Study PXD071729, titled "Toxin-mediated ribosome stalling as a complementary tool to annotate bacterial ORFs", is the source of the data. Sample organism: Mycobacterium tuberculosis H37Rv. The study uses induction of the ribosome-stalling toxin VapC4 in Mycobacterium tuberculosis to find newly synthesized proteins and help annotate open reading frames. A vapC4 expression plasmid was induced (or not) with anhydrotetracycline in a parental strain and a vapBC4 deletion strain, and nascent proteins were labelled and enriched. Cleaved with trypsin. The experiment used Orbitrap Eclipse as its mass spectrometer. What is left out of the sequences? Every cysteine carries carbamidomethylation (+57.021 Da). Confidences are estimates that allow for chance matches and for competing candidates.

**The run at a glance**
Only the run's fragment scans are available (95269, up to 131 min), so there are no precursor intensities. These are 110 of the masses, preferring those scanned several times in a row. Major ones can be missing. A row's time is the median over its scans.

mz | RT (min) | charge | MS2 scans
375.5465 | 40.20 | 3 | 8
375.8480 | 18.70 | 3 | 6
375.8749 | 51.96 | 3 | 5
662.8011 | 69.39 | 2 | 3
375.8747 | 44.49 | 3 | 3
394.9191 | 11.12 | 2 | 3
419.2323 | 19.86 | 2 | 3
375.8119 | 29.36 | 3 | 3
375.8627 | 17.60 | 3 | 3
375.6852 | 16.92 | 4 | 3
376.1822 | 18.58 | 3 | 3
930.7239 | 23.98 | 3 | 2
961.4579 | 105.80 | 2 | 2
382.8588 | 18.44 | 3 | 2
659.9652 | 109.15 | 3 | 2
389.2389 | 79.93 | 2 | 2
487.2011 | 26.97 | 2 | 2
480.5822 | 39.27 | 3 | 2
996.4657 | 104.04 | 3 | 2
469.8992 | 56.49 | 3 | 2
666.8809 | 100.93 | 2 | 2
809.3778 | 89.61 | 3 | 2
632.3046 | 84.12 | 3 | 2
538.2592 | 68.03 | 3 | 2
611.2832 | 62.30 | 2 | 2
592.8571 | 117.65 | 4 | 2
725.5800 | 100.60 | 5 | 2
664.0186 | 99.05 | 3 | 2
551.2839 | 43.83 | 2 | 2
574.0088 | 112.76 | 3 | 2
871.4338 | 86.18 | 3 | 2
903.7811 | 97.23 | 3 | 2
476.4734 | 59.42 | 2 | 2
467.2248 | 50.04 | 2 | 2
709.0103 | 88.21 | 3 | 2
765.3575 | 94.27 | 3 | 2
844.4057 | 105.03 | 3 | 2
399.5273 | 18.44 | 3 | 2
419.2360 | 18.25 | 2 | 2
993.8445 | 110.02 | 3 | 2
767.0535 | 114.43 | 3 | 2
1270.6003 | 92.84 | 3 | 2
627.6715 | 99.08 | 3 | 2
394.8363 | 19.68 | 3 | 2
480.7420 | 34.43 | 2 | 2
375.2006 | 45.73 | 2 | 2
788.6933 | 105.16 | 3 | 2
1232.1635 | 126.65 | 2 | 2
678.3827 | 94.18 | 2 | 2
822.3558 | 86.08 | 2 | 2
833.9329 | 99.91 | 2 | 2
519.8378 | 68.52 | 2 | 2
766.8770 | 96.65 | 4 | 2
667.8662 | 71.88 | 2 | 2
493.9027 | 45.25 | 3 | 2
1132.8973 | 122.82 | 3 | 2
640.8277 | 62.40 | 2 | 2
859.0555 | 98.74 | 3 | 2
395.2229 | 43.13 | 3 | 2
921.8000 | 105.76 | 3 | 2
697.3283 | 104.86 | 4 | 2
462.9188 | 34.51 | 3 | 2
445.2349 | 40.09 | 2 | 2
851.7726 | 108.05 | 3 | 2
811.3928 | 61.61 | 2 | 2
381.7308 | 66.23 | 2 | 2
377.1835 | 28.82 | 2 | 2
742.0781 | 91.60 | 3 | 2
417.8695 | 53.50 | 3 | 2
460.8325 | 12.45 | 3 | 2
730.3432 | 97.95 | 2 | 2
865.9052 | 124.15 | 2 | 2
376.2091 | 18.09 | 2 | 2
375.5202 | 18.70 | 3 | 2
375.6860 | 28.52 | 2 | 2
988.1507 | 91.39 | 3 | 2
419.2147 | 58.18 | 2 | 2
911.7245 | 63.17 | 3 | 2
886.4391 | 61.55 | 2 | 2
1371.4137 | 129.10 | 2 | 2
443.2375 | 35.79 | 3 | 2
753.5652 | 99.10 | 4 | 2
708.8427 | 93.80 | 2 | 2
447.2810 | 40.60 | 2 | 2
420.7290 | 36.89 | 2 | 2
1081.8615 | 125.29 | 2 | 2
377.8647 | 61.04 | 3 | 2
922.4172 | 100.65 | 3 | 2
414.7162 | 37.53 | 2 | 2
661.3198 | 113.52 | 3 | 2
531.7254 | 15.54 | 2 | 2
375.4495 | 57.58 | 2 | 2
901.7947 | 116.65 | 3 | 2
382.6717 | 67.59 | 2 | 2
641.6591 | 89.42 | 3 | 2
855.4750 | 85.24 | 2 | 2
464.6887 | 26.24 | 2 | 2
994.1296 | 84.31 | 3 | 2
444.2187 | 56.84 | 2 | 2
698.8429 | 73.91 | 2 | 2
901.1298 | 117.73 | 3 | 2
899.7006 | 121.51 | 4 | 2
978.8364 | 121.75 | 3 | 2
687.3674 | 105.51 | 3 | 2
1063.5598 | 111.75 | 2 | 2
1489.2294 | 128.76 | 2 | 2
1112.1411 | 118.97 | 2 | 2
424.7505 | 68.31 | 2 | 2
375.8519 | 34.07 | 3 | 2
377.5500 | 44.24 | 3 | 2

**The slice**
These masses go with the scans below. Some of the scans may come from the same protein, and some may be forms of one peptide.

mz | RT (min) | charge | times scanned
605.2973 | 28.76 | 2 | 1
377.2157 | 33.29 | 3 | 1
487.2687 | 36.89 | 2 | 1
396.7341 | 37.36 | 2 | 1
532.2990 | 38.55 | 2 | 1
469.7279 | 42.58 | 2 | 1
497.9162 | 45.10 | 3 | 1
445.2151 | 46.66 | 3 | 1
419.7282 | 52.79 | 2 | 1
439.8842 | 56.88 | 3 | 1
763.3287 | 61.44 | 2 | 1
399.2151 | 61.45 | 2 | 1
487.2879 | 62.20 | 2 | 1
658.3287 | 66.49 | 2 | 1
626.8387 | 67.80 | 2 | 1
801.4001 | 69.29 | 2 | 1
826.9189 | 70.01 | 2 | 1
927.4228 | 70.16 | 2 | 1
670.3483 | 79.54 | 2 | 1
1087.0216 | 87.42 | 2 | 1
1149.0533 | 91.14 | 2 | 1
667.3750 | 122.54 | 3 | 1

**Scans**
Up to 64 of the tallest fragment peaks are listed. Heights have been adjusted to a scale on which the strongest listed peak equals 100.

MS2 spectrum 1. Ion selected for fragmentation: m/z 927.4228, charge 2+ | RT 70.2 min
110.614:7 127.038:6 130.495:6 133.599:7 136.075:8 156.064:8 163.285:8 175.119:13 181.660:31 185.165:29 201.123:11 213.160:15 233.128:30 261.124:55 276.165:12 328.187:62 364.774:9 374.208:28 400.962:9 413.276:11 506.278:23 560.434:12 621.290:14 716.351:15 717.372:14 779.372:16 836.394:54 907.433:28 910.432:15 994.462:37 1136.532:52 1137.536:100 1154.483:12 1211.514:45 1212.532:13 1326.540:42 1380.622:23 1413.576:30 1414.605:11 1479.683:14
Putative peptide: VLDLSDGCSAGGTDMVTR
ID confidence: near certain, 99%
Source protein: a variant or close relative of Probable CoA-transferase Rv1866 (Rv1866, P95149)
Labelled peaks:
110.614 7 ?
127.038 6 ?
130.495 6 ?
133.599 7 ?
136.075 8 ?
156.064 8 ?
163.285 8 ?
175.119 13 y_1
181.660 31 ?
185.165 29 a_2
201.123 11 LS internal
213.160 15 b_2
233.128 30 ?
261.124 55 ?
276.165 12 y_2
328.187 62 b_3
364.774 9 ?
374.208 28 ?
400.962 9 ?
413.276 11 ?
506.278 23 y_4
560.434 12 ?
621.290 14 ?
716.351 15 ?
717.372 14 ?
779.372 16 y_7
836.394 54 y_8
907.433 28 y_9
910.432 15 ?
994.462 37 y_10
1136.532 52 ?
1137.536 100 ?
1154.483 12 y_11
1211.514 45 y_12
1212.532 13 ?
1326.540 42 y_13
1380.622 23 ?
1413.576 30 y_14
1414.605 11 ?
1479.683 14 ?

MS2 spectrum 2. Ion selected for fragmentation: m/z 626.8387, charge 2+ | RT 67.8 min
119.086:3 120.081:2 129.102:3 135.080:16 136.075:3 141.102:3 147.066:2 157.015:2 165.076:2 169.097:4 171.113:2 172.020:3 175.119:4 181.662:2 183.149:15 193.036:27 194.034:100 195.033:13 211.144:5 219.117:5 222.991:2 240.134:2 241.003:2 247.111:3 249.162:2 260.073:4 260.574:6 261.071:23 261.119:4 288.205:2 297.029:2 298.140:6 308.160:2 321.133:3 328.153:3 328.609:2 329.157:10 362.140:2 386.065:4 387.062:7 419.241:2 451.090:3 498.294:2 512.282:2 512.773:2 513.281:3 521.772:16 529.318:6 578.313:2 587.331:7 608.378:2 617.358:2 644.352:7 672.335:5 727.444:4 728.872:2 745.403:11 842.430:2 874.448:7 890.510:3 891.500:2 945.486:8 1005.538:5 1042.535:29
Putative peptide: PLPAETGPAPFR
ID confidence: near certain, 99%
Source protein: Probable CoA-transferase Rv1866 (Rv1866, P95149)
Labelled peaks:
119.086 3 ?
120.081 2 immonium F
129.102 3 ?
135.080 16 ?
136.075 3 ?
141.102 3 ?
147.066 2 ?
157.015 2 ?
165.076 2 ?
169.097 4 ?
171.113 2 ?
172.020 3 ?
175.119 4 y_1
181.662 2 ?
183.149 15 a_2
193.036 27 ?
194.034 100 ?
195.033 13 ?
211.144 5 b_2
219.117 5 ?
222.991 2 ?
240.134 2 ?
241.003 2 ?
247.111 3 ?
249.162 2 ?
260.073 4 ?
260.574 6 ?
261.071 23 ?
261.119 4 ?
288.205 2 ?
297.029 2 ?
298.140 6 PAE internal
308.160 2 ?
321.133 3 ?
328.153 3 ?
328.609 2 ?
329.157 10 ?
362.140 2 ?
386.065 4 ?
387.062 7 ?
419.241 2 y_3
451.090 3 ?
498.294 2 ?
512.282 2 ?
512.773 2 ?
513.281 3 ?
521.772 16 y_10 2+
529.318 6 ?
578.313 2 y_11 2+
587.331 7 y_5
608.378 2 ?
617.358 2 ?
644.352 7 y_6
672.335 5 ?
727.444 4 ?
728.872 2 ?
745.403 11 y_7
842.430 2 ?
874.448 7 y_8
890.510 3 ?
891.500 2 ?
945.486 8 y_9
1005.538 5 ?
1042.535 29 y_10

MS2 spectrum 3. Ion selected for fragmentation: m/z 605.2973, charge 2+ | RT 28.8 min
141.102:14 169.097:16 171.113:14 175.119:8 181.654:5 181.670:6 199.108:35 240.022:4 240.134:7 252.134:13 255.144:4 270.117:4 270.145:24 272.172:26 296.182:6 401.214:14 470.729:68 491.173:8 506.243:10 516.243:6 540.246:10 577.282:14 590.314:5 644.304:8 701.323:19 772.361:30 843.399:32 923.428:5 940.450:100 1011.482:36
Putative peptide: TPAPAAGQDEPR
ID confidence: near certain, 99%
Source protein: Probable CoA-transferase Rv1866 (Rv1866, P95149)
Labelled peaks:
141.102 14 PA-CO internal
169.097 16 PA internal
171.113 14 a_2
175.119 8 y_1
181.654 5 ?
181.670 6 ?
199.108 35 b_2
240.022 4 ?
240.134 7 APA internal
252.134 13 b_3-H2O
255.144 4 y_2-NH3
270.117 4 ?
270.145 24 b_3
272.172 26 y_2
296.182 6 ?
401.214 14 y_3
470.729 68 y_9 2+
491.173 8 ?
506.243 10 y_10 2+
516.243 6 y_4
540.246 10 PAAGQD internal
577.282 14 ?
590.314 5 ?
644.304 8 y_5
701.323 19 y_6
772.361 30 y_7
843.399 32 y_8
923.428 5 y_9-NH3
940.450 100 y_9
1011.482 36 y_10

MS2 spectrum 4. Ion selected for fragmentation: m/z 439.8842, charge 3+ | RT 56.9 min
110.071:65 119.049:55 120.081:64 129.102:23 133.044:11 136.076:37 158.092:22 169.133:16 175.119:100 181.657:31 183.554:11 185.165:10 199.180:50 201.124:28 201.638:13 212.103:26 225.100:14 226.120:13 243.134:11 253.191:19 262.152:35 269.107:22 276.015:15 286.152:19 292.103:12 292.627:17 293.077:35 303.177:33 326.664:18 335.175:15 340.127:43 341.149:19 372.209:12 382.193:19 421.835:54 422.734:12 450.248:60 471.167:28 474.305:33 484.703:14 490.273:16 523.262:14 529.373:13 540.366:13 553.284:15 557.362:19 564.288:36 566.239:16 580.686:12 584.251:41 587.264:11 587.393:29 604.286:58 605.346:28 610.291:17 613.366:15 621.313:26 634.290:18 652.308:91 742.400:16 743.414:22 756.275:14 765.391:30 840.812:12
Putative peptide: LMHSDLGNFQR
ID confidence: near certain, 99%
Source protein: Uncharacterized protein Rv2000 (Rv2000, P9WLN7)
Labelled peaks:
110.071 65 immonium H
119.049 55 ?
120.081 64 immonium F
129.102 23 ?
133.044 11 ?
136.076 37 ?
158.092 22 y_1-NH3
169.133 16 ?
175.119 100 y_1
181.657 31 ?
183.554 11 ?
185.165 10 ?
199.180 50 ?
201.124 28 ?
201.638 13 ?
212.103 26 ?
225.100 14 ?
226.120 13 ?
243.134 11 ?
253.191 19 ?
262.152 35 ?
269.107 22 ?
276.015 15 ?
286.152 19 y_2-NH3
292.103 12 ?
292.627 17 b_5 2+
293.077 35 ?
303.177 33 y_2
326.664 18 ?
335.175 15 ?
340.127 43 HSD internal
341.149 19 ?
372.209 12 ?
382.193 19 b_3
421.835 54 ?
422.734 12 ?
450.248 60 y_3
471.167 28 MHSD internal
474.305 33 ?
484.703 14 ?
490.273 16 ?
523.262 14 ?
529.373 13 ?
540.366 13 ?
553.284 15 ?
557.362 19 ?
564.288 36 y_4
566.239 16 b_5-H2O
580.686 12 ?
584.251 41 b_5
587.264 11 ?
587.393 29 ?
604.286 58 y_5-NH3
605.346 28 ?
610.291 17 ?
613.366 15 ?
621.313 26 y_5
634.290 18 ?
652.308 91 ?
742.400 16 ?
743.414 22 ?
756.275 14 ?
765.391 30 ?
840.812 12 ?

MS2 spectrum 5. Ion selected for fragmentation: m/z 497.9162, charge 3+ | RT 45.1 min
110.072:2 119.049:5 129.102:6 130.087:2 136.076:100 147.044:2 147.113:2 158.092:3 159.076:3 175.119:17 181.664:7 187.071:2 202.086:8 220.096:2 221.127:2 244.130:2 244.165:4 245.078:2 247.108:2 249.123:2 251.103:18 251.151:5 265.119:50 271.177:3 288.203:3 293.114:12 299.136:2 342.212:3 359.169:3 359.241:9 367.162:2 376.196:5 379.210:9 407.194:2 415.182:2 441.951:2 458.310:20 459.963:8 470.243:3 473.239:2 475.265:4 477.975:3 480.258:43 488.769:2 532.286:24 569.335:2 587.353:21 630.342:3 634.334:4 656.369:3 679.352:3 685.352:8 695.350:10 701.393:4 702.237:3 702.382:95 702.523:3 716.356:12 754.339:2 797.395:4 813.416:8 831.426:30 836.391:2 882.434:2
Putative peptide: LHQPSAYYGVNSR
ID confidence: near certain, 99%
Source protein: Uncharacterized protein Rv2000 (Rv2000, P9WLN7)
Labelled peaks:
110.072 2 immonium H
119.049 5 ?
129.102 6 ?
130.087 2 ?
136.076 100 immonium Y
147.044 2 ?
147.113 2 ?
158.092 3 y_1-NH3
159.076 3 ?
175.119 17 y_1
181.664 7 ?
187.071 2 ?
202.086 8 ?
220.096 2 ?
221.127 2 ?
244.130 2 ?
244.165 4 ?
245.078 2 ?
247.108 2 ?
249.123 2 ?
251.103 18 ?
251.151 5 b_2
265.119 50 ?
271.177 3 ?
288.203 3 ?
293.114 12 ?
299.136 2 ?
342.212 3 ?
359.169 3 y_3-NH3
359.241 9 ?
367.162 2 ?
376.196 5 y_3
379.210 9 b_3
407.194 2 ?
415.182 2 ?
441.951 2 ?
458.310 20 ?
459.963 8 ?
470.243 3 ?
473.239 2 ?
475.265 4 y_4
477.975 3 ?
480.258 43 ?
488.769 2 ?
532.286 24 y_5
569.335 2 ?
587.353 21 ?
630.342 3 ?
634.334 4 b_6
656.369 3 ?
679.352 3 ?
685.352 8 ?
695.350 10 y_6
701.393 4 ?
702.237 3 ?
702.382 95 ?
702.523 3 ?
716.356 12 ?
754.339 2 ?
797.395 4 b_7
813.416 8 ?
831.426 30 ?
836.391 2 ?
882.434 2 ?

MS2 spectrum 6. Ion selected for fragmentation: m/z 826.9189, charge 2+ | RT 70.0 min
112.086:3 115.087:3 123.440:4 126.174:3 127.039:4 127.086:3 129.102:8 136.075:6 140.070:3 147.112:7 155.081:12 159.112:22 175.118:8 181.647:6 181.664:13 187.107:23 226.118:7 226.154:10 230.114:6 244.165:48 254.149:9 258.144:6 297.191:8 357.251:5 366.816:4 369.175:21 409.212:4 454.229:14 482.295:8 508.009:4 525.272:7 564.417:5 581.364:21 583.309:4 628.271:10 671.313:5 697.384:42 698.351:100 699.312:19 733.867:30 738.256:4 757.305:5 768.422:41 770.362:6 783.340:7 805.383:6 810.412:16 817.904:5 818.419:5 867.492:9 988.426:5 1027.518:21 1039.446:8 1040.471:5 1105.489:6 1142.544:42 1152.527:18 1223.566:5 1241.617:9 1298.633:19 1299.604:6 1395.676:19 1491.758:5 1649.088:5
Putative peptide: SVAPGVDCVAPNELPK
ID confidence: near certain, 99%
Source protein: Uncharacterized protein Rv2000 (Rv2000, P9WLN7)
Labelled peaks:
112.086 3 ?
115.087 3 ?
123.440 4 ?
126.174 3 ?
127.039 4 ?
127.086 3 PG-CO internal
129.102 8 y_1-H2O
136.075 6 ?
140.070 3 ?
147.112 7 y_1
155.081 12 PG internal
159.112 22 a_2
175.118 8 ?
181.647 6 ?
181.664 13 ?
187.107 23 b_2
226.118 7 APG internal
226.154 10 y_2-H2O
230.114 6 ?
244.165 48 y_2
254.149 9 PGV internal
258.144 6 b_3
297.191 8 ?
357.251 5 y_3
366.816 4 ?
369.175 21 PGVD internal
409.212 4 ?
454.229 14 PNEL internal
482.295 8 ?
508.009 4 ?
525.272 7 ?
564.417 5 ?
581.364 21 ?
583.309 4 y_5-NH3
628.271 10 PGVDCV internal
671.313 5 ?
697.384 42 y_6
698.351 100 y_13 2+
699.312 19 ?
733.867 30 y_14 2+
738.256 4 ?
757.305 5 ?
768.422 41 y_7
770.362 6 ?
783.340 7 ?
805.383 6 ?
810.412 16 ?
817.904 5 parent-H2O 2+
818.419 5 ?
867.492 9 y_8
988.426 5 ?
1027.518 21 y_9
1039.446 8 ?
1040.471 5 ?
1105.489 6 ?
1142.544 42 y_10
1152.527 18 ?
1223.566 5 ?
1241.617 9 y_11
1298.633 19 y_12
1299.604 6 ?
1395.676 19 y_13
1491.758 5 ?
1649.088 5 ?

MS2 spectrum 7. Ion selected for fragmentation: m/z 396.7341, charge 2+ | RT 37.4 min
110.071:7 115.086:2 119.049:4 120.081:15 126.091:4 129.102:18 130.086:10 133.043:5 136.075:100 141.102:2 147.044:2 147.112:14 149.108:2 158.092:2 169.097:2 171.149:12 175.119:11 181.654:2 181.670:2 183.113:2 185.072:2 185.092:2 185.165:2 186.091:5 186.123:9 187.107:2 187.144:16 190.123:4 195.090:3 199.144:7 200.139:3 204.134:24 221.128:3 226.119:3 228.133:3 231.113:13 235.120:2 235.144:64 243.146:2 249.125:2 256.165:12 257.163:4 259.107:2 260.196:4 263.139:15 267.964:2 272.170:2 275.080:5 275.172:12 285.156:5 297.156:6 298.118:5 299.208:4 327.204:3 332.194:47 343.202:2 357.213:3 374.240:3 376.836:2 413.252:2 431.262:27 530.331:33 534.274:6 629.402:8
Putative peptide: YVVVGAGK
ID confidence: near certain, 99%
Source protein: Uncharacterized protein Rv2000 (Rv2000, P9WLN7)
Labelled peaks:
110.071 7 ?
115.086 2 ?
119.049 4 ?
120.081 15 ?
126.091 4 ?
129.102 18 y_1-H2O
130.086 10 y_1-NH3
133.043 5 ?
136.075 100 immonium Y
141.102 2 ?
147.044 2 ?
147.112 14 y_1
149.108 2 ?
158.092 2 ?
169.097 2 ?
171.149 12 VV-CO internal
175.119 11 ?
181.654 2 ?
181.670 2 ?
183.113 2 ?
185.072 2 ?
185.092 2 ?
185.165 2 ?
186.091 5 ?
186.123 9 y_2-H2O
187.107 2 y_2-NH3
187.144 16 ?
190.123 4 ?
195.090 3 ?
199.144 7 VV internal
200.139 3 ?
204.134 24 y_2
221.128 3 ?
226.119 3 ?
228.133 3 VGA internal
231.113 13 ?
235.120 2 ?
235.144 64 a_2
243.146 2 ?
249.125 2 ?
256.165 12 VVG internal
257.163 4 y_3-H2O
259.107 2 ?
260.196 4 ?
263.139 15 b_2
267.964 2 ?
272.170 2 ?
275.080 5 ?
275.172 12 y_3
285.156 5 VGAG internal
297.156 6 ?
298.118 5 ?
299.208 4 ?
327.204 3 VVGA internal
332.194 47 y_4
343.202 2 ?
357.213 3 ?
374.240 3 ?
376.836 2 ?
413.252 2 ?
431.262 27 y_5
530.331 33 y_6
534.274 6 ?
629.402 8 y_7

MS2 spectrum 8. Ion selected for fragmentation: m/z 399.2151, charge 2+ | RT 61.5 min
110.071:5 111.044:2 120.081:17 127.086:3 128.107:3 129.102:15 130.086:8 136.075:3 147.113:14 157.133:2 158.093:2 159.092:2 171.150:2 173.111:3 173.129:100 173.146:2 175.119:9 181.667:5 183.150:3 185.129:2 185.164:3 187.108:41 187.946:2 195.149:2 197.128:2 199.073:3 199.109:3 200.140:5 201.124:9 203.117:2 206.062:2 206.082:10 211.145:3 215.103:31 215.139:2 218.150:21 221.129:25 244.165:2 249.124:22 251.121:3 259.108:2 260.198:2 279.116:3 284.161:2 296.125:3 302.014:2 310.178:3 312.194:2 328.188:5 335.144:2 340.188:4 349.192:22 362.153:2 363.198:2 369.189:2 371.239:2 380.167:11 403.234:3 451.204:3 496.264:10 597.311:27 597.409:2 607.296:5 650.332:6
Putative peptide: SLTFMAK
ID confidence: near certain, 99%
Source protein: Probable glutamine synthetase GlnA4 (Glutamine synthase) (GS-II) (glnA4, I6X5K1)
Labelled peaks:
110.071 5 ?
111.044 2 ?
120.081 17 immonium F
127.086 3 ?
128.107 3 ?
129.102 15 y_1-H2O
130.086 8 y_1-NH3
136.075 3 ?
147.113 14 y_1
157.133 2 ?
158.093 2 ?
159.092 2 ?
171.150 2 ?
173.111 3 ?
173.129 100 a_2
173.146 2 ?
175.119 9 ?
181.667 5 ?
183.150 3 ?
185.129 2 ?
185.164 3 ?
187.108 41 ?
187.946 2 ?
195.149 2 ?
197.128 2 LT-H2O internal
199.073 3 ?
199.109 3 ?
200.140 5 y_2-H2O
201.124 9 b_2
203.117 2 ?
206.062 2 ?
206.082 10 ?
211.145 3 ?
215.103 31 ?
215.139 2 LT internal
218.150 21 y_2
221.129 25 TF-CO internal
244.165 2 ?
249.124 22 TF internal
251.121 3 FM-CO internal
259.108 2 ?
260.198 2 ?
279.116 3 FM internal
284.161 2 b_3-H2O
296.125 3 ?
302.014 2 ?
310.178 3 ?
312.194 2 ?
328.188 5 ?
335.144 2 ?
340.188 4 ?
349.192 22 y_3
362.153 2 TFM-H2O internal
363.198 2 ?
369.189 2 ?
371.239 2 ?
380.167 11 TFM internal
403.234 3 ?
451.204 3 TFMA internal
496.264 10 y_4
597.311 27 y_5
597.409 2 ?
607.296 5 ?
650.332 6 ?

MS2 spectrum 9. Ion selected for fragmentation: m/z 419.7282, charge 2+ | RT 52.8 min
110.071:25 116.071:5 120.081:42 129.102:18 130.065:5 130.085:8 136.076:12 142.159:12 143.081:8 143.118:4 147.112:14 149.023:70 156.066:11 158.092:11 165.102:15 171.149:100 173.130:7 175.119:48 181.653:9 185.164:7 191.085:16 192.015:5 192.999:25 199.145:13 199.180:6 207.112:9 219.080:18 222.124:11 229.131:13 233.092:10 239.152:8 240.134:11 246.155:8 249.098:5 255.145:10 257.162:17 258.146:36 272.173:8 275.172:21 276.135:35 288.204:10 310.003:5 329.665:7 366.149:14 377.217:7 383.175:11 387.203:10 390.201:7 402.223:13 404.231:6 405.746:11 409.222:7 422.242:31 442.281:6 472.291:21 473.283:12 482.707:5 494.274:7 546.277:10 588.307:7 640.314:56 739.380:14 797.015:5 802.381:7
Putative peptide: VVSMFQK
ID confidence: near certain, 98%
Source protein: Uncharacterized protein Rv2000 (Rv2000, P9WLN7)
Labelled peaks:
110.071 25 ?
116.071 5 ?
120.081 42 immonium F
129.102 18 y_1-H2O
130.065 5 ?
130.085 8 y_1-NH3
136.076 12 ?
142.159 12 ?
143.081 8 ?
143.118 4 ?
147.112 14 y_1
149.023 70 ?
156.066 11 ?
158.092 11 ?
165.102 15 ?
171.149 100 a_2
173.130 7 ?
175.119 48 ?
181.653 9 ?
185.164 7 ?
191.085 16 ?
192.015 5 ?
192.999 25 ?
199.145 13 b_2
199.180 6 ?
207.112 9 ?
219.080 18 ?
222.124 11 ?
229.131 13 ?
233.092 10 ?
239.152 8 ?
240.134 11 ?
246.155 8 ?
249.098 5 ?
255.145 10 ?
257.162 17 y_2-H2O
258.146 36 y_2-NH3
272.173 8 ?
275.172 21 y_2
276.135 35 ?
288.204 10 ?
310.003 5 ?
329.665 7 ?
366.149 14 SMF internal
377.217 7 ?
383.175 11 ?
387.203 10 ?
390.201 7 ?
402.223 13 ?
404.231 6 y_3-H2O
405.746 11 ?
409.222 7 ?
422.242 31 y_3
442.281 6 ?
472.291 21 ?
473.283 12 ?
482.707 5 ?
494.274 7 ?
546.277 10 b_5-H2O
588.307 7 ?
640.314 56 y_5
739.380 14 y_6
797.015 5 ?
802.381 7 ?

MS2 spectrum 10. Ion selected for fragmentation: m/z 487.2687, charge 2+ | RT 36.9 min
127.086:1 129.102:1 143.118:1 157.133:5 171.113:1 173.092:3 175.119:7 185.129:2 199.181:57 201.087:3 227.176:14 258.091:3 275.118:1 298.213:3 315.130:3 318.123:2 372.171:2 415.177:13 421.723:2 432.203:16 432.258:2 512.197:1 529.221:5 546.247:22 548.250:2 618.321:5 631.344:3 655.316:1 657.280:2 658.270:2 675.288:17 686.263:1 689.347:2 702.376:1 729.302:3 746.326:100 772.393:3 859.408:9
Putative peptide: LGTAGDQLAK
ID confidence: very likely, 90%
Source protein: Uncharacterized protein Rv2000 (Rv2000, P9WLN7)
Labelled peaks:
127.086 1 ?
129.102 1 y_1-H2O
143.118 1 a_2
157.133 5 ?
171.113 1 b_2
173.092 3 ?
175.119 7 ?
185.129 2 ?
199.181 57 ?
201.087 3 ?
227.176 14 ?
258.091 3 ?
275.118 1 ?
298.213 3 ?
315.130 3 ?
318.123 2 ?
372.171 2 ?
415.177 13 ?
421.723 2 y_9-H2O 2+
432.203 16 ?
432.258 2 ?
512.197 1 ?
529.221 5 ?
546.247 22 ?
548.250 2 ?
618.321 5 ?
631.344 3 y_6
655.316 1 ?
657.280 2 ?
658.270 2 ?
675.288 17 ?
686.263 1 ?
689.347 2 ?
702.376 1 y_7
729.302 3 ?
746.326 100 ?
772.393 3 ?
859.408 9 ?

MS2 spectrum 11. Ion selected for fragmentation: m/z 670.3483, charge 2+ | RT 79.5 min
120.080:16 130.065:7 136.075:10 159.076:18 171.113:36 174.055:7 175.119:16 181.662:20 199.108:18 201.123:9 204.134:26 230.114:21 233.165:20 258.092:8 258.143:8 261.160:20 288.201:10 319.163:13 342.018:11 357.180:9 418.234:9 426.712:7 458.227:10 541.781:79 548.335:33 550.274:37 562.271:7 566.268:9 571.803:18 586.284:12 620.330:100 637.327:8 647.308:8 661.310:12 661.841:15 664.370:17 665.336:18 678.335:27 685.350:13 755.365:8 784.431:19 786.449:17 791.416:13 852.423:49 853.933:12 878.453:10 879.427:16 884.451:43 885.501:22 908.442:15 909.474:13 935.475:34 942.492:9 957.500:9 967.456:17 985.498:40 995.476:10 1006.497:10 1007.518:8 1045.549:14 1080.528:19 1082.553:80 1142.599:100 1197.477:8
Putative peptide: TGVPTGYFVVDGK
ID confidence: near certain, 99%
Source protein: Probable CoA-transferase Rv1866 (Rv1866, P95149)
Labelled peaks:
120.080 16 immonium F
130.065 7 ?
136.075 10 immonium Y
159.076 18 b_2
171.113 36 ?
174.055 7 ?
175.119 16 ?
181.662 20 ?
199.108 18 ?
201.123 9 ?
204.134 26 y_2
230.114 21 ?
233.165 20 ?
258.092 8 ?
258.143 8 b_3
261.160 20 ?
288.201 10 ?
319.163 13 y_3
342.018 11 ?
357.180 9 ?
418.234 9 y_4
426.712 7 ?
458.227 10 ?
541.781 79 y_10 2+
548.335 33 ?
550.274 37 ?
562.271 7 ?
566.268 9 ?
571.803 18 ?
586.284 12 ?
620.330 100 ?
637.327 8 ?
647.308 8 ?
661.310 12 ?
661.841 15 parent-NH3 2+
664.370 17 y_6
665.336 18 ?
678.335 27 ?
685.350 13 ?
755.365 8 ?
784.431 19 ?
786.449 17 ?
791.416 13 ?
852.423 49 ?
853.933 12 ?
878.453 10 ?
879.427 16 ?
884.451 43 y_8
885.501 22 ?
908.442 15 ?
909.474 13 ?
935.475 34 ?
942.492 9 ?
957.500 9 ?
967.456 17 ?
985.498 40 y_9
995.476 10 ?
1006.497 10 ?
1007.518 8 ?
1045.549 14 ?
1080.528 19 ?
1082.553 80 y_10
1142.599 100 ?
1197.477 8 ?

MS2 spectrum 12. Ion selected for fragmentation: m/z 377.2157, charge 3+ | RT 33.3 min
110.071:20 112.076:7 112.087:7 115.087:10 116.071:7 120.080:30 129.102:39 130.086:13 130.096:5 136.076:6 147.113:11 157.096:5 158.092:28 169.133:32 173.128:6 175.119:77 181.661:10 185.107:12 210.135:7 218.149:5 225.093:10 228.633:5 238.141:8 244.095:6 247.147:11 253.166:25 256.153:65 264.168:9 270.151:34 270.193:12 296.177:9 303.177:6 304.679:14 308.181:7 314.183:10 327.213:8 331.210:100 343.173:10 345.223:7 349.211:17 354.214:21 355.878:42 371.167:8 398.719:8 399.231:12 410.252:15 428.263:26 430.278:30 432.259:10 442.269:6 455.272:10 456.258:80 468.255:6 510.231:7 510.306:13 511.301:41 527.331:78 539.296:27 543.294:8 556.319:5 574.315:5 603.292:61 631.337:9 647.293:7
Putative peptide: RLGTAGDQLAK
ID confidence: near certain, 99%
Source protein: Uncharacterized protein Rv2000 (Rv2000, P9WLN7)
Labelled peaks:
110.071 20 ?
112.076 7 ?
112.087 7 immonium R-NH3
115.087 10 ?
116.071 7 ?
120.080 30 ?
129.102 39 y_1-H2O
130.086 13 y_1-NH3
130.096 5 ?
136.076 6 ?
147.113 11 y_1
157.096 5 ?
158.092 28 ?
169.133 32 ?
173.128 6 ?
175.119 77 ?
181.661 10 ?
185.107 12 ?
210.135 7 ?
218.149 5 y_2
225.093 10 ?
228.633 5 ?
238.141 8 ?
244.095 6 ?
247.147 11 ?
253.166 25 b_2-NH3
256.153 65 ?
264.168 9 ?
270.151 34 b_6-NH3 2+
270.193 12 b_2
296.177 9 ?
303.177 6 ?
304.679 14 ?
308.181 7 ?
314.183 10 ?
327.213 8 b_3
331.210 100 ?
343.173 10 y_7-NH3 2+
345.223 7 ?
349.211 17 ?
354.214 21 ?
355.878 42 ?
371.167 8 ?
398.719 8 ?
399.231 12 ?
410.252 15 b_4-H2O
428.263 26 b_4
430.278 30 ?
432.259 10 ?
442.269 6 y_4-NH3
455.272 10 ?
456.258 80 ?
468.255 6 ?
510.231 7 ?
510.306 13 ?
511.301 41 ?
527.331 78 ?
539.296 27 b_6-NH3
543.294 8 ?
556.319 5 b_6
574.315 5 y_5
603.292 61 ?
631.337 9 y_6
647.293 7 ?

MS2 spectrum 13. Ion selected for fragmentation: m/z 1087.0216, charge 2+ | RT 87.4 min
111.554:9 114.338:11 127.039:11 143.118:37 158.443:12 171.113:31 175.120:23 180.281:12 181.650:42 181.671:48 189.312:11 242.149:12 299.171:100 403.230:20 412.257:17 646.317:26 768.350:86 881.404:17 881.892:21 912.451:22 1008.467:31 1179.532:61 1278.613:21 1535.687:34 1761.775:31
Putative peptide: GLQLPEPCVGNAYQGADVER
ID confidence: near certain, 99%
Source protein: Probable glutamine synthetase GlnA4 (Glutamine synthase) (GS-II) (glnA4, I6X5K1)
Labelled peaks:
111.554 9 ?
114.338 11 ?
127.039 11 ?
143.118 37 a_2
158.443 12 ?
171.113 31 b_2
175.120 23 y_1
180.281 12 ?
181.650 42 ?
181.671 48 ?
189.312 11 ?
242.149 12 LQ internal
299.171 100 b_3
403.230 20 y_3
412.257 17 b_4
646.317 26 y_6
768.350 86 y_14 2+
881.404 17 y_16 2+
881.892 21 ?
912.451 22 ?
1008.467 31 y_9
1179.532 61 y_11
1278.613 21 y_12
1535.687 34 y_14
1761.775 31 y_16

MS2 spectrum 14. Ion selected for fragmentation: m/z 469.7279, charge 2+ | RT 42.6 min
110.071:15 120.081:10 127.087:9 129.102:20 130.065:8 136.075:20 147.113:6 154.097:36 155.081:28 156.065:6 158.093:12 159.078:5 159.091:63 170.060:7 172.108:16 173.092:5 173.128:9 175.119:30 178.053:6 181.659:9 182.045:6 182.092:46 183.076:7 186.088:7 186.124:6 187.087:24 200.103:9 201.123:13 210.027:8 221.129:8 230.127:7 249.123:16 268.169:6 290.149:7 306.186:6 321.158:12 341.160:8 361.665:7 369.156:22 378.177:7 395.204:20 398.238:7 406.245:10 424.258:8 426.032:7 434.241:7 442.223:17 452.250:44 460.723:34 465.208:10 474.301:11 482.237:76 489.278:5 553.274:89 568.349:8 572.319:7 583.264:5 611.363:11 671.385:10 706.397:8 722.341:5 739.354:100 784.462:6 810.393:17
Putative peptide: QAWASGYR
ID confidence: near certain, 99%
Source protein: Probable glutamine synthetase GlnA4 (Glutamine synthase) (GS-II) (glnA4, I6X5K1)
Labelled peaks:
110.071 15 ?
120.081 10 ?
127.087 9 ?
129.102 20 ?
130.065 8 ?
136.075 20 immonium Y
147.113 6 ?
154.097 36 ?
155.081 28 ?
156.065 6 ?
158.093 12 y_1-NH3
159.078 5 AS internal
159.091 63 immonium W
170.060 7 ?
172.108 16 a_2
173.092 5 ?
173.128 9 ?
175.119 30 y_1
178.053 6 ?
181.659 9 ?
182.045 6 ?
182.092 46 b_2-H2O
183.076 7 b_2-NH3
186.088 7 ?
186.124 6 ?
187.087 24 ?
200.103 9 b_2
201.123 13 ?
210.027 8 ?
221.129 8 ?
230.127 7 ?
249.123 16 ?
268.169 6 ?
290.149 7 ?
306.186 6 ?
321.158 12 y_2-NH3
341.160 8 ?
361.665 7 y_6-NH3 2+
369.156 22 b_3-NH3
378.177 7 y_3-NH3
395.204 20 y_3
398.238 7 ?
406.245 10 ?
424.258 8 ?
426.032 7 ?
434.241 7 ?
442.223 17 ?
452.250 44 ?
460.723 34 parent-H2O 2+
465.208 10 y_4-NH3
474.301 11 ?
482.237 76 y_4
489.278 5 ?
553.274 89 y_5
568.349 8 ?
572.319 7 ?
583.264 5 b_6-H2O
611.363 11 ?
671.385 10 ?
706.397 8 ?
722.341 5 ?
739.354 100 y_6
784.462 6 ?
810.393 17 y_7

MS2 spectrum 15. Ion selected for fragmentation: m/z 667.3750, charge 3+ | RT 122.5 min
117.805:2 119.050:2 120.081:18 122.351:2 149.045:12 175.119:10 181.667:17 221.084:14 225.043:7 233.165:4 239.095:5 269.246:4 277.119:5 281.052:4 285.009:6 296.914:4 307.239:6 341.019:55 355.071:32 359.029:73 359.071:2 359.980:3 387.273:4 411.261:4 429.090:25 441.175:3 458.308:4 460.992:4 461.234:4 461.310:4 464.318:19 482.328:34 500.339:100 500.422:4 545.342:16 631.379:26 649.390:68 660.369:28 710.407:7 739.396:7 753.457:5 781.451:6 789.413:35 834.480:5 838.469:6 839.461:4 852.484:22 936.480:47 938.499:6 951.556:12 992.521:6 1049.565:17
Putative peptide: LPVTLADAAVLFEDSALVR
ID confidence: near certain, 99%
Source protein: Probable glutamine synthetase GlnA4 (Glutamine synthase) (GS-II) (glnA4, I6X5K1)
Labelled peaks:
117.805 2 ?
119.050 2 ?
120.081 18 immonium F
122.351 2 ?
149.045 12 ?
175.119 10 y_1
181.667 17 ?
221.084 14 ?
225.043 7 ?
233.165 4 ?
239.095 5 ?
269.246 4 ?
277.119 5 ?
281.052 4 ?
285.009 6 ?
296.914 4 ?
307.239 6 ?
341.019 55 ?
355.071 32 ?
359.029 73 ?
359.071 2 ?
359.980 3 ?
387.273 4 y_3
411.261 4 b_4
429.090 25 ?
441.175 3 ?
458.308 4 y_4
460.992 4 ?
461.234 4 ?
461.310 4 ?
464.318 19 ?
482.328 34 ?
500.339 100 ?
500.422 4 ?
545.342 16 y_5
631.379 26 ?
649.390 68 ?
660.369 28 y_6
710.407 7 b_7
739.396 7 ?
753.457 5 a_8
781.451 6 b_8
789.413 35 y_7
834.480 5 b_9-H2O
838.469 6 ?
839.461 4 ?
852.484 22 b_9
936.480 47 y_8
938.499 6 ?
951.556 12 b_10
992.521 6 ?
1049.565 17 y_9

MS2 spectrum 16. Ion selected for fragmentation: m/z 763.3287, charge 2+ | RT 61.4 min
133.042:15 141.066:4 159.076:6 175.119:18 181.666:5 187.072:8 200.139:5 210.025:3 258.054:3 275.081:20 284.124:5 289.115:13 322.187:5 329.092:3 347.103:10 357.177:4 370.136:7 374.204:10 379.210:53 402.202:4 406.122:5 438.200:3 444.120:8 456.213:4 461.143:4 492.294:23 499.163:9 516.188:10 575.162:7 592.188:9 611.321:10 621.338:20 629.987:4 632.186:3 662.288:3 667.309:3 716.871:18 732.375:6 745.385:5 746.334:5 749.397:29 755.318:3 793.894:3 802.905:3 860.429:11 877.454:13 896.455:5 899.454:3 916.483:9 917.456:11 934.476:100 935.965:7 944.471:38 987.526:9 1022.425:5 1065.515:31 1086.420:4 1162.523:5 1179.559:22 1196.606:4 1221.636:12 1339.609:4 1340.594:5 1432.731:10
Putative peptide: GECNMGQQEIGFR
ID confidence: near certain, 99%
Source protein: Probable glutamine synthetase GlnA4 (Glutamine synthase) (GS-II) (glnA4, I6X5K1)
Labelled peaks:
133.042 15 immonium C(cam)
141.066 4 ?
159.076 6 a_2
175.119 18 y_1
181.666 5 ?
187.072 8 b_2
200.139 5 ?
210.025 3 ?
258.054 3 ?
275.081 20 CN internal
284.124 5 ?
289.115 13 ?
322.187 5 y_2
329.092 3 b_3-H2O
347.103 10 b_3
357.177 4 ?
370.136 7 ?
374.204 10 ?
379.210 53 y_3
402.202 4 ?
406.122 5 CNM internal
438.200 3 ?
444.120 8 b_4-NH3
456.213 4 ?
461.143 4 b_4
492.294 23 y_4
499.163 9 ?
516.188 10 ?
575.162 7 b_5-NH3
592.188 9 b_5
611.321 10 ?
621.338 20 y_5
629.987 4 ?
632.186 3 b_6-NH3
662.288 3 ?
667.309 3 ?
716.871 18 ?
732.375 6 y_6-NH3
745.385 5 ?
746.334 5 ?
749.397 29 y_6
755.318 3 ?
793.894 3 ?
802.905 3 ?
860.429 11 y_7-NH3
877.454 13 y_7
896.455 5 ?
899.454 3 ?
916.483 9 ?
917.456 11 y_8-NH3
934.476 100 y_8
935.965 7 ?
944.471 38 ?
987.526 9 ?
1022.425 5 ?
1065.515 31 y_9
1086.420 4 ?
1162.523 5 y_10-NH3
1179.559 22 y_10
1196.606 4 ?
1221.636 12 ?
1339.609 4 ?
1340.594 5 ?
1432.731 10 ?

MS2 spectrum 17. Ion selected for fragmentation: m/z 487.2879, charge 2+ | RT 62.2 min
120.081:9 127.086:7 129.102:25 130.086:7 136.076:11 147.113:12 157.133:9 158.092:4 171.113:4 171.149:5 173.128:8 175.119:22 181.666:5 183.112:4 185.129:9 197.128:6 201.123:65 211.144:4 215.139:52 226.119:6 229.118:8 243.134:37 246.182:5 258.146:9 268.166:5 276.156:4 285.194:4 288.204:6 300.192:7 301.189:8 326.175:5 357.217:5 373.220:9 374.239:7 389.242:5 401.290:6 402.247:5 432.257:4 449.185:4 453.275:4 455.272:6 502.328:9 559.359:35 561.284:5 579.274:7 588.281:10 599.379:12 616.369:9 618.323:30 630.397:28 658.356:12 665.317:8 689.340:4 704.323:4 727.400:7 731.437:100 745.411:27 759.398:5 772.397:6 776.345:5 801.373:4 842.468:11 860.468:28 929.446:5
Putative peptide: LETAGTLLR
ID confidence: near certain, 99%
Source protein: Uncharacterized protein Rv2000 (Rv2000, P9WLN7)
Labelled peaks:
120.081 9 ?
127.086 7 ?
129.102 25 ?
130.086 7 ?
136.076 11 ?
147.113 12 ?
157.133 9 ?
158.092 4 y_1-NH3
171.113 4 ?
171.149 5 ?
173.128 8 ?
175.119 22 y_1
181.666 5 ?
183.112 4 ?
185.129 9 ?
197.128 6 ?
201.123 65 ?
211.144 4 ?
215.139 52 a_2
226.119 6 ?
229.118 8 ?
243.134 37 b_2
246.182 5 ?
258.146 9 ?
268.166 5 ?
276.156 4 ?
285.194 4 ?
288.204 6 y_2
300.192 7 ?
301.189 8 ?
326.175 5 b_3-H2O
357.217 5 y_7-H2O 2+
373.220 9 ?
374.239 7 ?
389.242 5 ?
401.290 6 y_3
402.247 5 ?
432.257 4 ?
449.185 4 ?
453.275 4 ?
455.272 6 ?
502.328 9 y_4
559.359 35 y_5
561.284 5 ?
579.274 7 ?
588.281 10 ?
599.379 12 ?
616.369 9 ?
618.323 30 ?
630.397 28 y_6
658.356 12 ?
665.317 8 ?
689.340 4 ?
704.323 4 ?
727.400 7 ?
731.437 100 y_7
745.411 27 ?
759.398 5 ?
772.397 6 ?
776.345 5 ?
801.373 4 ?
842.468 11 y_8-H2O
860.468 28 y_8
929.446 5 ?

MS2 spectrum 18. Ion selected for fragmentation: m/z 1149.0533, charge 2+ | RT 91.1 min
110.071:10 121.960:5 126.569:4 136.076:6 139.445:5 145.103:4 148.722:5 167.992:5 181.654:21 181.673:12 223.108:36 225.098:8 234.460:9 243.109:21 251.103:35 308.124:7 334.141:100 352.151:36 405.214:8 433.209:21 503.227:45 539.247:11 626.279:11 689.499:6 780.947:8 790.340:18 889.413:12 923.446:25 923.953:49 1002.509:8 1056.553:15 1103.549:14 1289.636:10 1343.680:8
Putative peptide: unidentified

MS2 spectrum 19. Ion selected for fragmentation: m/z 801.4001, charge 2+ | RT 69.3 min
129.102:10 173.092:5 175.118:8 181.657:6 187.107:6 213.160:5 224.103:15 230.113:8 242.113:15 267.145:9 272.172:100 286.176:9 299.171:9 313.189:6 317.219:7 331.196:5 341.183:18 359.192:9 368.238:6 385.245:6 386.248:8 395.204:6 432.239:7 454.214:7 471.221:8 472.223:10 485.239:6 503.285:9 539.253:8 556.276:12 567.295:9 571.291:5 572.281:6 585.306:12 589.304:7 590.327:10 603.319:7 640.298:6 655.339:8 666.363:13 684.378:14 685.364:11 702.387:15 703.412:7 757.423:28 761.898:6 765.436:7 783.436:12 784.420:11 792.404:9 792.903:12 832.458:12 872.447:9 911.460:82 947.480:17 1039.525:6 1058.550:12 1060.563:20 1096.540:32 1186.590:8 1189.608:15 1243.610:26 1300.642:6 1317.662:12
Putative peptide: ATSVFGQPELANDPR
ID confidence: near certain, 99%
Source protein: Probable CoA-transferase Rv1866 (Rv1866, P95149)
Labelled peaks:
129.102 10 ?
173.092 5 b_2
175.118 8 y_1
181.657 6 ?
187.107 6 SV internal
213.160 5 ?
224.103 15 ?
230.113 8 ?
242.113 15 b_3-H2O
267.145 9 ?
272.172 100 y_2
286.176 9 ?
299.171 9 LAN internal
313.189 6 ?
317.219 7 ?
331.196 5 a_4
341.183 18 b_4-H2O
359.192 9 b_4
368.238 6 ?
385.245 6 ?
386.248 8 ?
395.204 6 ?
432.239 7 ?
454.214 7 ?
471.221 8 ?
472.223 10 ?
485.239 6 ?
503.285 9 ?
539.253 8 ?
556.276 12 ?
567.295 9 ?
571.291 5 ?
572.281 6 y_5
585.306 12 ?
589.304 7 ?
590.327 10 ?
603.319 7 ?
640.298 6 PELAND internal
655.339 8 ?
666.363 13 ?
684.378 14 ?
685.364 11 y_6
702.387 15 ?
703.412 7 ?
757.423 28 ?
761.898 6 ?
765.436 7 ?
783.436 12 ?
784.420 11 ?
792.404 9 ?
792.903 12 ?
832.458 12 ?
872.447 9 ?
911.460 82 y_8
947.480 17 ?
1039.525 6 y_9
1058.550 12 ?
1060.563 20 ?
1096.540 32 y_10
1186.590 8 ?
1189.608 15 ?
1243.610 26 y_11
1300.642 6 ?
1317.662 12 ?

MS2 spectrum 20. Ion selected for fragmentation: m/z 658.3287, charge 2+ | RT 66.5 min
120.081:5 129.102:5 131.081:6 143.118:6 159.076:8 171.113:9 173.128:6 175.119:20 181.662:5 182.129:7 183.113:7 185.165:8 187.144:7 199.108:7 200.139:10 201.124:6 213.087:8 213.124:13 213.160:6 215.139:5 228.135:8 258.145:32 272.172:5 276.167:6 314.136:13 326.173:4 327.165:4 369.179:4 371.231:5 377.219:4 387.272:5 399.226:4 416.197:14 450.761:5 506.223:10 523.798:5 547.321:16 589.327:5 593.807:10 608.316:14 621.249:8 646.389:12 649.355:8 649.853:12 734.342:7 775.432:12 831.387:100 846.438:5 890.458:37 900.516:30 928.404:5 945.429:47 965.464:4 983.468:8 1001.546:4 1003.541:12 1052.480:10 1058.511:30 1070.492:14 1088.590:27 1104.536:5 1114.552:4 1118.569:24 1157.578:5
Putative peptide: SAVLNPLDESDR
ID confidence: near certain, 99%
Source protein: Probable CoA-transferase Rv1866 (Rv1866, P95149)
Labelled peaks:
120.081 5 ?
129.102 5 ?
131.081 6 a_2
143.118 6 ?
159.076 8 b_2
171.113 9 ?
173.128 6 ?
175.119 20 y_1
181.662 5 ?
182.129 7 ?
183.113 7 ?
185.165 8 ?
187.144 7 ?
199.108 7 ?
200.139 10 ?
201.124 6 ?
213.087 8 ?
213.124 13 ?
213.160 6 ?
215.139 5 ?
228.135 8 ?
258.145 32 b_3
272.172 5 ?
276.167 6 ?
314.136 13 ?
326.173 4 PLD internal
327.165 4 ?
369.179 4 ?
371.231 5 b_4
377.219 4 ?
387.272 5 ?
399.226 4 ?
416.197 14 y_7 2+
450.761 5 ?
506.223 10 y_4
523.798 5 ?
547.321 16 ?
589.327 5 ?
593.807 10 ?
608.316 14 ?
621.249 8 y_5
646.389 12 ?
649.355 8 ?
649.853 12 ?
734.342 7 y_6
775.432 12 ?
831.387 100 y_7
846.438 5 ?
890.458 37 ?
900.516 30 ?
928.404 5 y_8-NH3
945.429 47 y_8
965.464 4 ?
983.468 8 ?
1001.546 4 ?
1003.541 12 ?
1052.480 10 ?
1058.511 30 y_9
1070.492 14 ?
1088.590 27 ?
1104.536 5 ?
1114.552 4 ?
1118.569 24 ?
1157.578 5 y_10
Looks chimeric with: TPDIDEVGITTR (2+), giving b_2 199.108, y_2 276.167, b_3 314.136, y_5 547.321, y_6 646.389, y_7 775.432, y_8 890.458, y_9 1003.541, y_10 1118.569

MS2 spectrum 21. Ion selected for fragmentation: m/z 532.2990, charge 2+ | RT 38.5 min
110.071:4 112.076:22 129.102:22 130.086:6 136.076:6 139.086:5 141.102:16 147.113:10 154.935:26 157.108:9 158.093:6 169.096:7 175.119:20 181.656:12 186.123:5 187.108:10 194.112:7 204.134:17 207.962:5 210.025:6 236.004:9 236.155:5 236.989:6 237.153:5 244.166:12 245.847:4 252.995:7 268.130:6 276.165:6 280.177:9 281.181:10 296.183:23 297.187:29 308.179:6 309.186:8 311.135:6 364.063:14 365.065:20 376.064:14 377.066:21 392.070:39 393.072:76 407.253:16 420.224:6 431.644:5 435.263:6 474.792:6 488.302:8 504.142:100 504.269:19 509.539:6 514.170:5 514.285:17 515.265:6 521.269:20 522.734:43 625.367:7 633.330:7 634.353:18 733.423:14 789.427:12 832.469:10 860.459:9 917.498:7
Putative peptide: DRYVVVGAGK
ID confidence: very likely, 90%
Source protein: Uncharacterized protein Rv2000 (Rv2000, P9WLN7)
Labelled peaks:
110.071 4 ?
112.076 22 ?
129.102 22 y_1-H2O
130.086 6 y_1-NH3
136.076 6 immonium Y
139.086 5 ?
141.102 16 ?
147.113 10 y_1
154.935 26 ?
157.108 9 ?
158.093 6 ?
169.096 7 ?
175.119 20 ?
181.656 12 ?
186.123 5 y_2-H2O
187.108 10 y_2-NH3
194.112 7 ?
204.134 17 y_2
207.962 5 ?
210.025 6 ?
236.004 9 ?
236.155 5 ?
236.989 6 ?
237.153 5 ?
244.166 12 ?
245.847 4 ?
252.995 7 ?
268.130 6 ?
276.165 6 ?
280.177 9 ?
281.181 10 ?
296.183 23 ?
297.187 29 ?
308.179 6 ?
309.186 8 ?
311.135 6 ?
364.063 14 ?
365.065 20 ?
376.064 14 ?
377.066 21 ?
392.070 39 ?
393.072 76 ?
407.253 16 ?
420.224 6 ?
431.644 5 ?
435.263 6 ?
474.792 6 y_9 2+
488.302 8 ?
504.142 100 ?
504.269 19 ?
509.539 6 ?
514.170 5 ?
514.285 17 ?
515.265 6 ?
521.269 20 ?
522.734 43 ?
625.367 7 ?
633.330 7 b_5
634.353 18 ?
733.423 14 ?
789.427 12 b_7
832.469 10 a_8
860.459 9 b_8
917.498 7 b_9

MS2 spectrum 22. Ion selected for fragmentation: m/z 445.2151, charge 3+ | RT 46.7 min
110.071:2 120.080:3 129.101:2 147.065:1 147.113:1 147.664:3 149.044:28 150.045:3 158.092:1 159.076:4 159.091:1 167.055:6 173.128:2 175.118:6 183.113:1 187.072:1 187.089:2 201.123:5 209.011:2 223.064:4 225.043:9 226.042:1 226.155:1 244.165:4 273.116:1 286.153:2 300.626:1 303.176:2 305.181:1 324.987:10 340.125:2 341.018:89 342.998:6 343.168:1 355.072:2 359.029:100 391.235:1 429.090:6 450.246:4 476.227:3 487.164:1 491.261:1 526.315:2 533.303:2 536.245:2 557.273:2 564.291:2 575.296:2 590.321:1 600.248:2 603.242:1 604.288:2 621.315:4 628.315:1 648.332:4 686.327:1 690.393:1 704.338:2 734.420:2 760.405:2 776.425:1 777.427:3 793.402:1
Compared with scan 4, this peptide measures about 15.99 Da heavier. The peaks in common include scan 4's y_1, y_2, y_3, y_4 and y_5. Shifted by that mass, divided by the ion's charge: scan 4's b_5 to 600.248, b_5 2+ to 300.626.
Putative peptide: LM[+15.9949]HSDLGNFQR
ID confidence: very likely, 90%
Source protein: Uncharacterized protein Rv2000 (Rv2000, P9WLN7)
Labelled peaks:
110.071 2 immonium H
120.080 3 immonium F
129.101 2 ?
147.065 1 ?
147.113 1 ?
147.664 3 ?
149.044 28 ?
150.045 3 ?
158.092 1 y_1-NH3
159.076 4 ?
159.091 1 ?
167.055 6 ?
173.128 2 ?
175.118 6 y_1
183.113 1 ?
187.072 1 ?
187.089 2 ?
201.123 5 ?
209.011 2 ?
223.064 4 ?
225.043 9 ?
226.042 1 ?
226.155 1 ?
244.165 4 ?
273.116 1 ?
286.153 2 y_2-NH3
300.626 1 b_5 2+
303.176 2 y_2
305.181 1 ?
324.987 10 ?
340.125 2 ?
341.018 89 ?
342.998 6 ?
343.168 1 ?
355.072 2 ?
359.029 100 ?
391.235 1 ?
429.090 6 ?
450.246 4 y_3
476.227 3 ?
487.164 1 ?
491.261 1 ?
526.315 2 ?
533.303 2 ?
536.245 2 b_5-CH4SO
557.273 2 ?
564.291 2 y_4
575.296 2 ?
590.321 1 ?
600.248 2 b_5
603.242 1 ?
604.288 2 y_5-NH3
621.315 4 y_5
628.315 1 ?
648.332 4 ?
686.327 1 ?
690.393 1 ?
704.338 2 ?
734.420 2 ?
760.405 2 ?
776.425 1 ?
777.427 3 ?
793.402 1 ?

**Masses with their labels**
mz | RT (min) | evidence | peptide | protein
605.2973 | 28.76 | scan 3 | TPAPAAGQDEPR | Rv1866
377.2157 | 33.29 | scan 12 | RLGTAGDQLAK | Rv2000
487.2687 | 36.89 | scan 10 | LGTAGDQLAK | Rv2000
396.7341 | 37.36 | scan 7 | YVVVGAGK | Rv2000
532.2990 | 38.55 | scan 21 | DRYVVVGAGK | Rv2000
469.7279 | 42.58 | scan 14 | QAWASGYR | glnA4
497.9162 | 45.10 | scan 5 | LHQPSAYYGVNSR | Rv2000
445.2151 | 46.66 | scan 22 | LM[+15.9949]HSDLGNFQR | Rv2000
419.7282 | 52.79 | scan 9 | VVSMFQK | Rv2000
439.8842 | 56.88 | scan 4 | LMHSDLGNFQR | Rv2000
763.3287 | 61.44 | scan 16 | GECNMGQQEIGFR | glnA4
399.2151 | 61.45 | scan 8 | SLTFMAK | glnA4
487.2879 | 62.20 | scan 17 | LETAGTLLR | Rv2000
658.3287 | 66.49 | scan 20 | SAVLNPLDESDR | Rv1866
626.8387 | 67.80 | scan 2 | PLPAETGPAPFR | Rv1866
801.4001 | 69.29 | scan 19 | ATSVFGQPELANDPR | Rv1866
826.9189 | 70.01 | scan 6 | SVAPGVDCVAPNELPK | Rv2000
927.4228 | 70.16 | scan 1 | VLDLSDGCSAGGTDMVTR | a variant or close relative of Rv1866
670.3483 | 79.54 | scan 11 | TGVPTGYFVVDGK | Rv1866
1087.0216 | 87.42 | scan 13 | GLQLPEPCVGNAYQGADVER | glnA4
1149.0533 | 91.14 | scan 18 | no label | -
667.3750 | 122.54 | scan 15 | LPVTLADAAVLFEDSALVR | glnA4

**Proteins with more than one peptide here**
- Scans 1, 2, 3, 11, 19 and 20: 6 peptides of Probable CoA-transferase Rv1866 (Rv1866, P95149) or of its close relatives.
- Scans 4, 5, 6, 7, 9, 10, 12, 17, 21 and 22: 9 peptides of Uncharacterized protein Rv2000 (Rv2000, P9WLN7). These scans cover residues 123-135, 227-242, 247-256, 325-333, 462-472 and 508-525 of its 537 residues.
- Scans 8, 13, 14, 15 and 16: 5 peptides of Probable glutamine synthetase GlnA4 (Glutamine synthase) (GS-II) (glnA4, I6X5K1). These scans cover residues 159-166, 209-221, 249-255 and 381-419 of its 457 residues.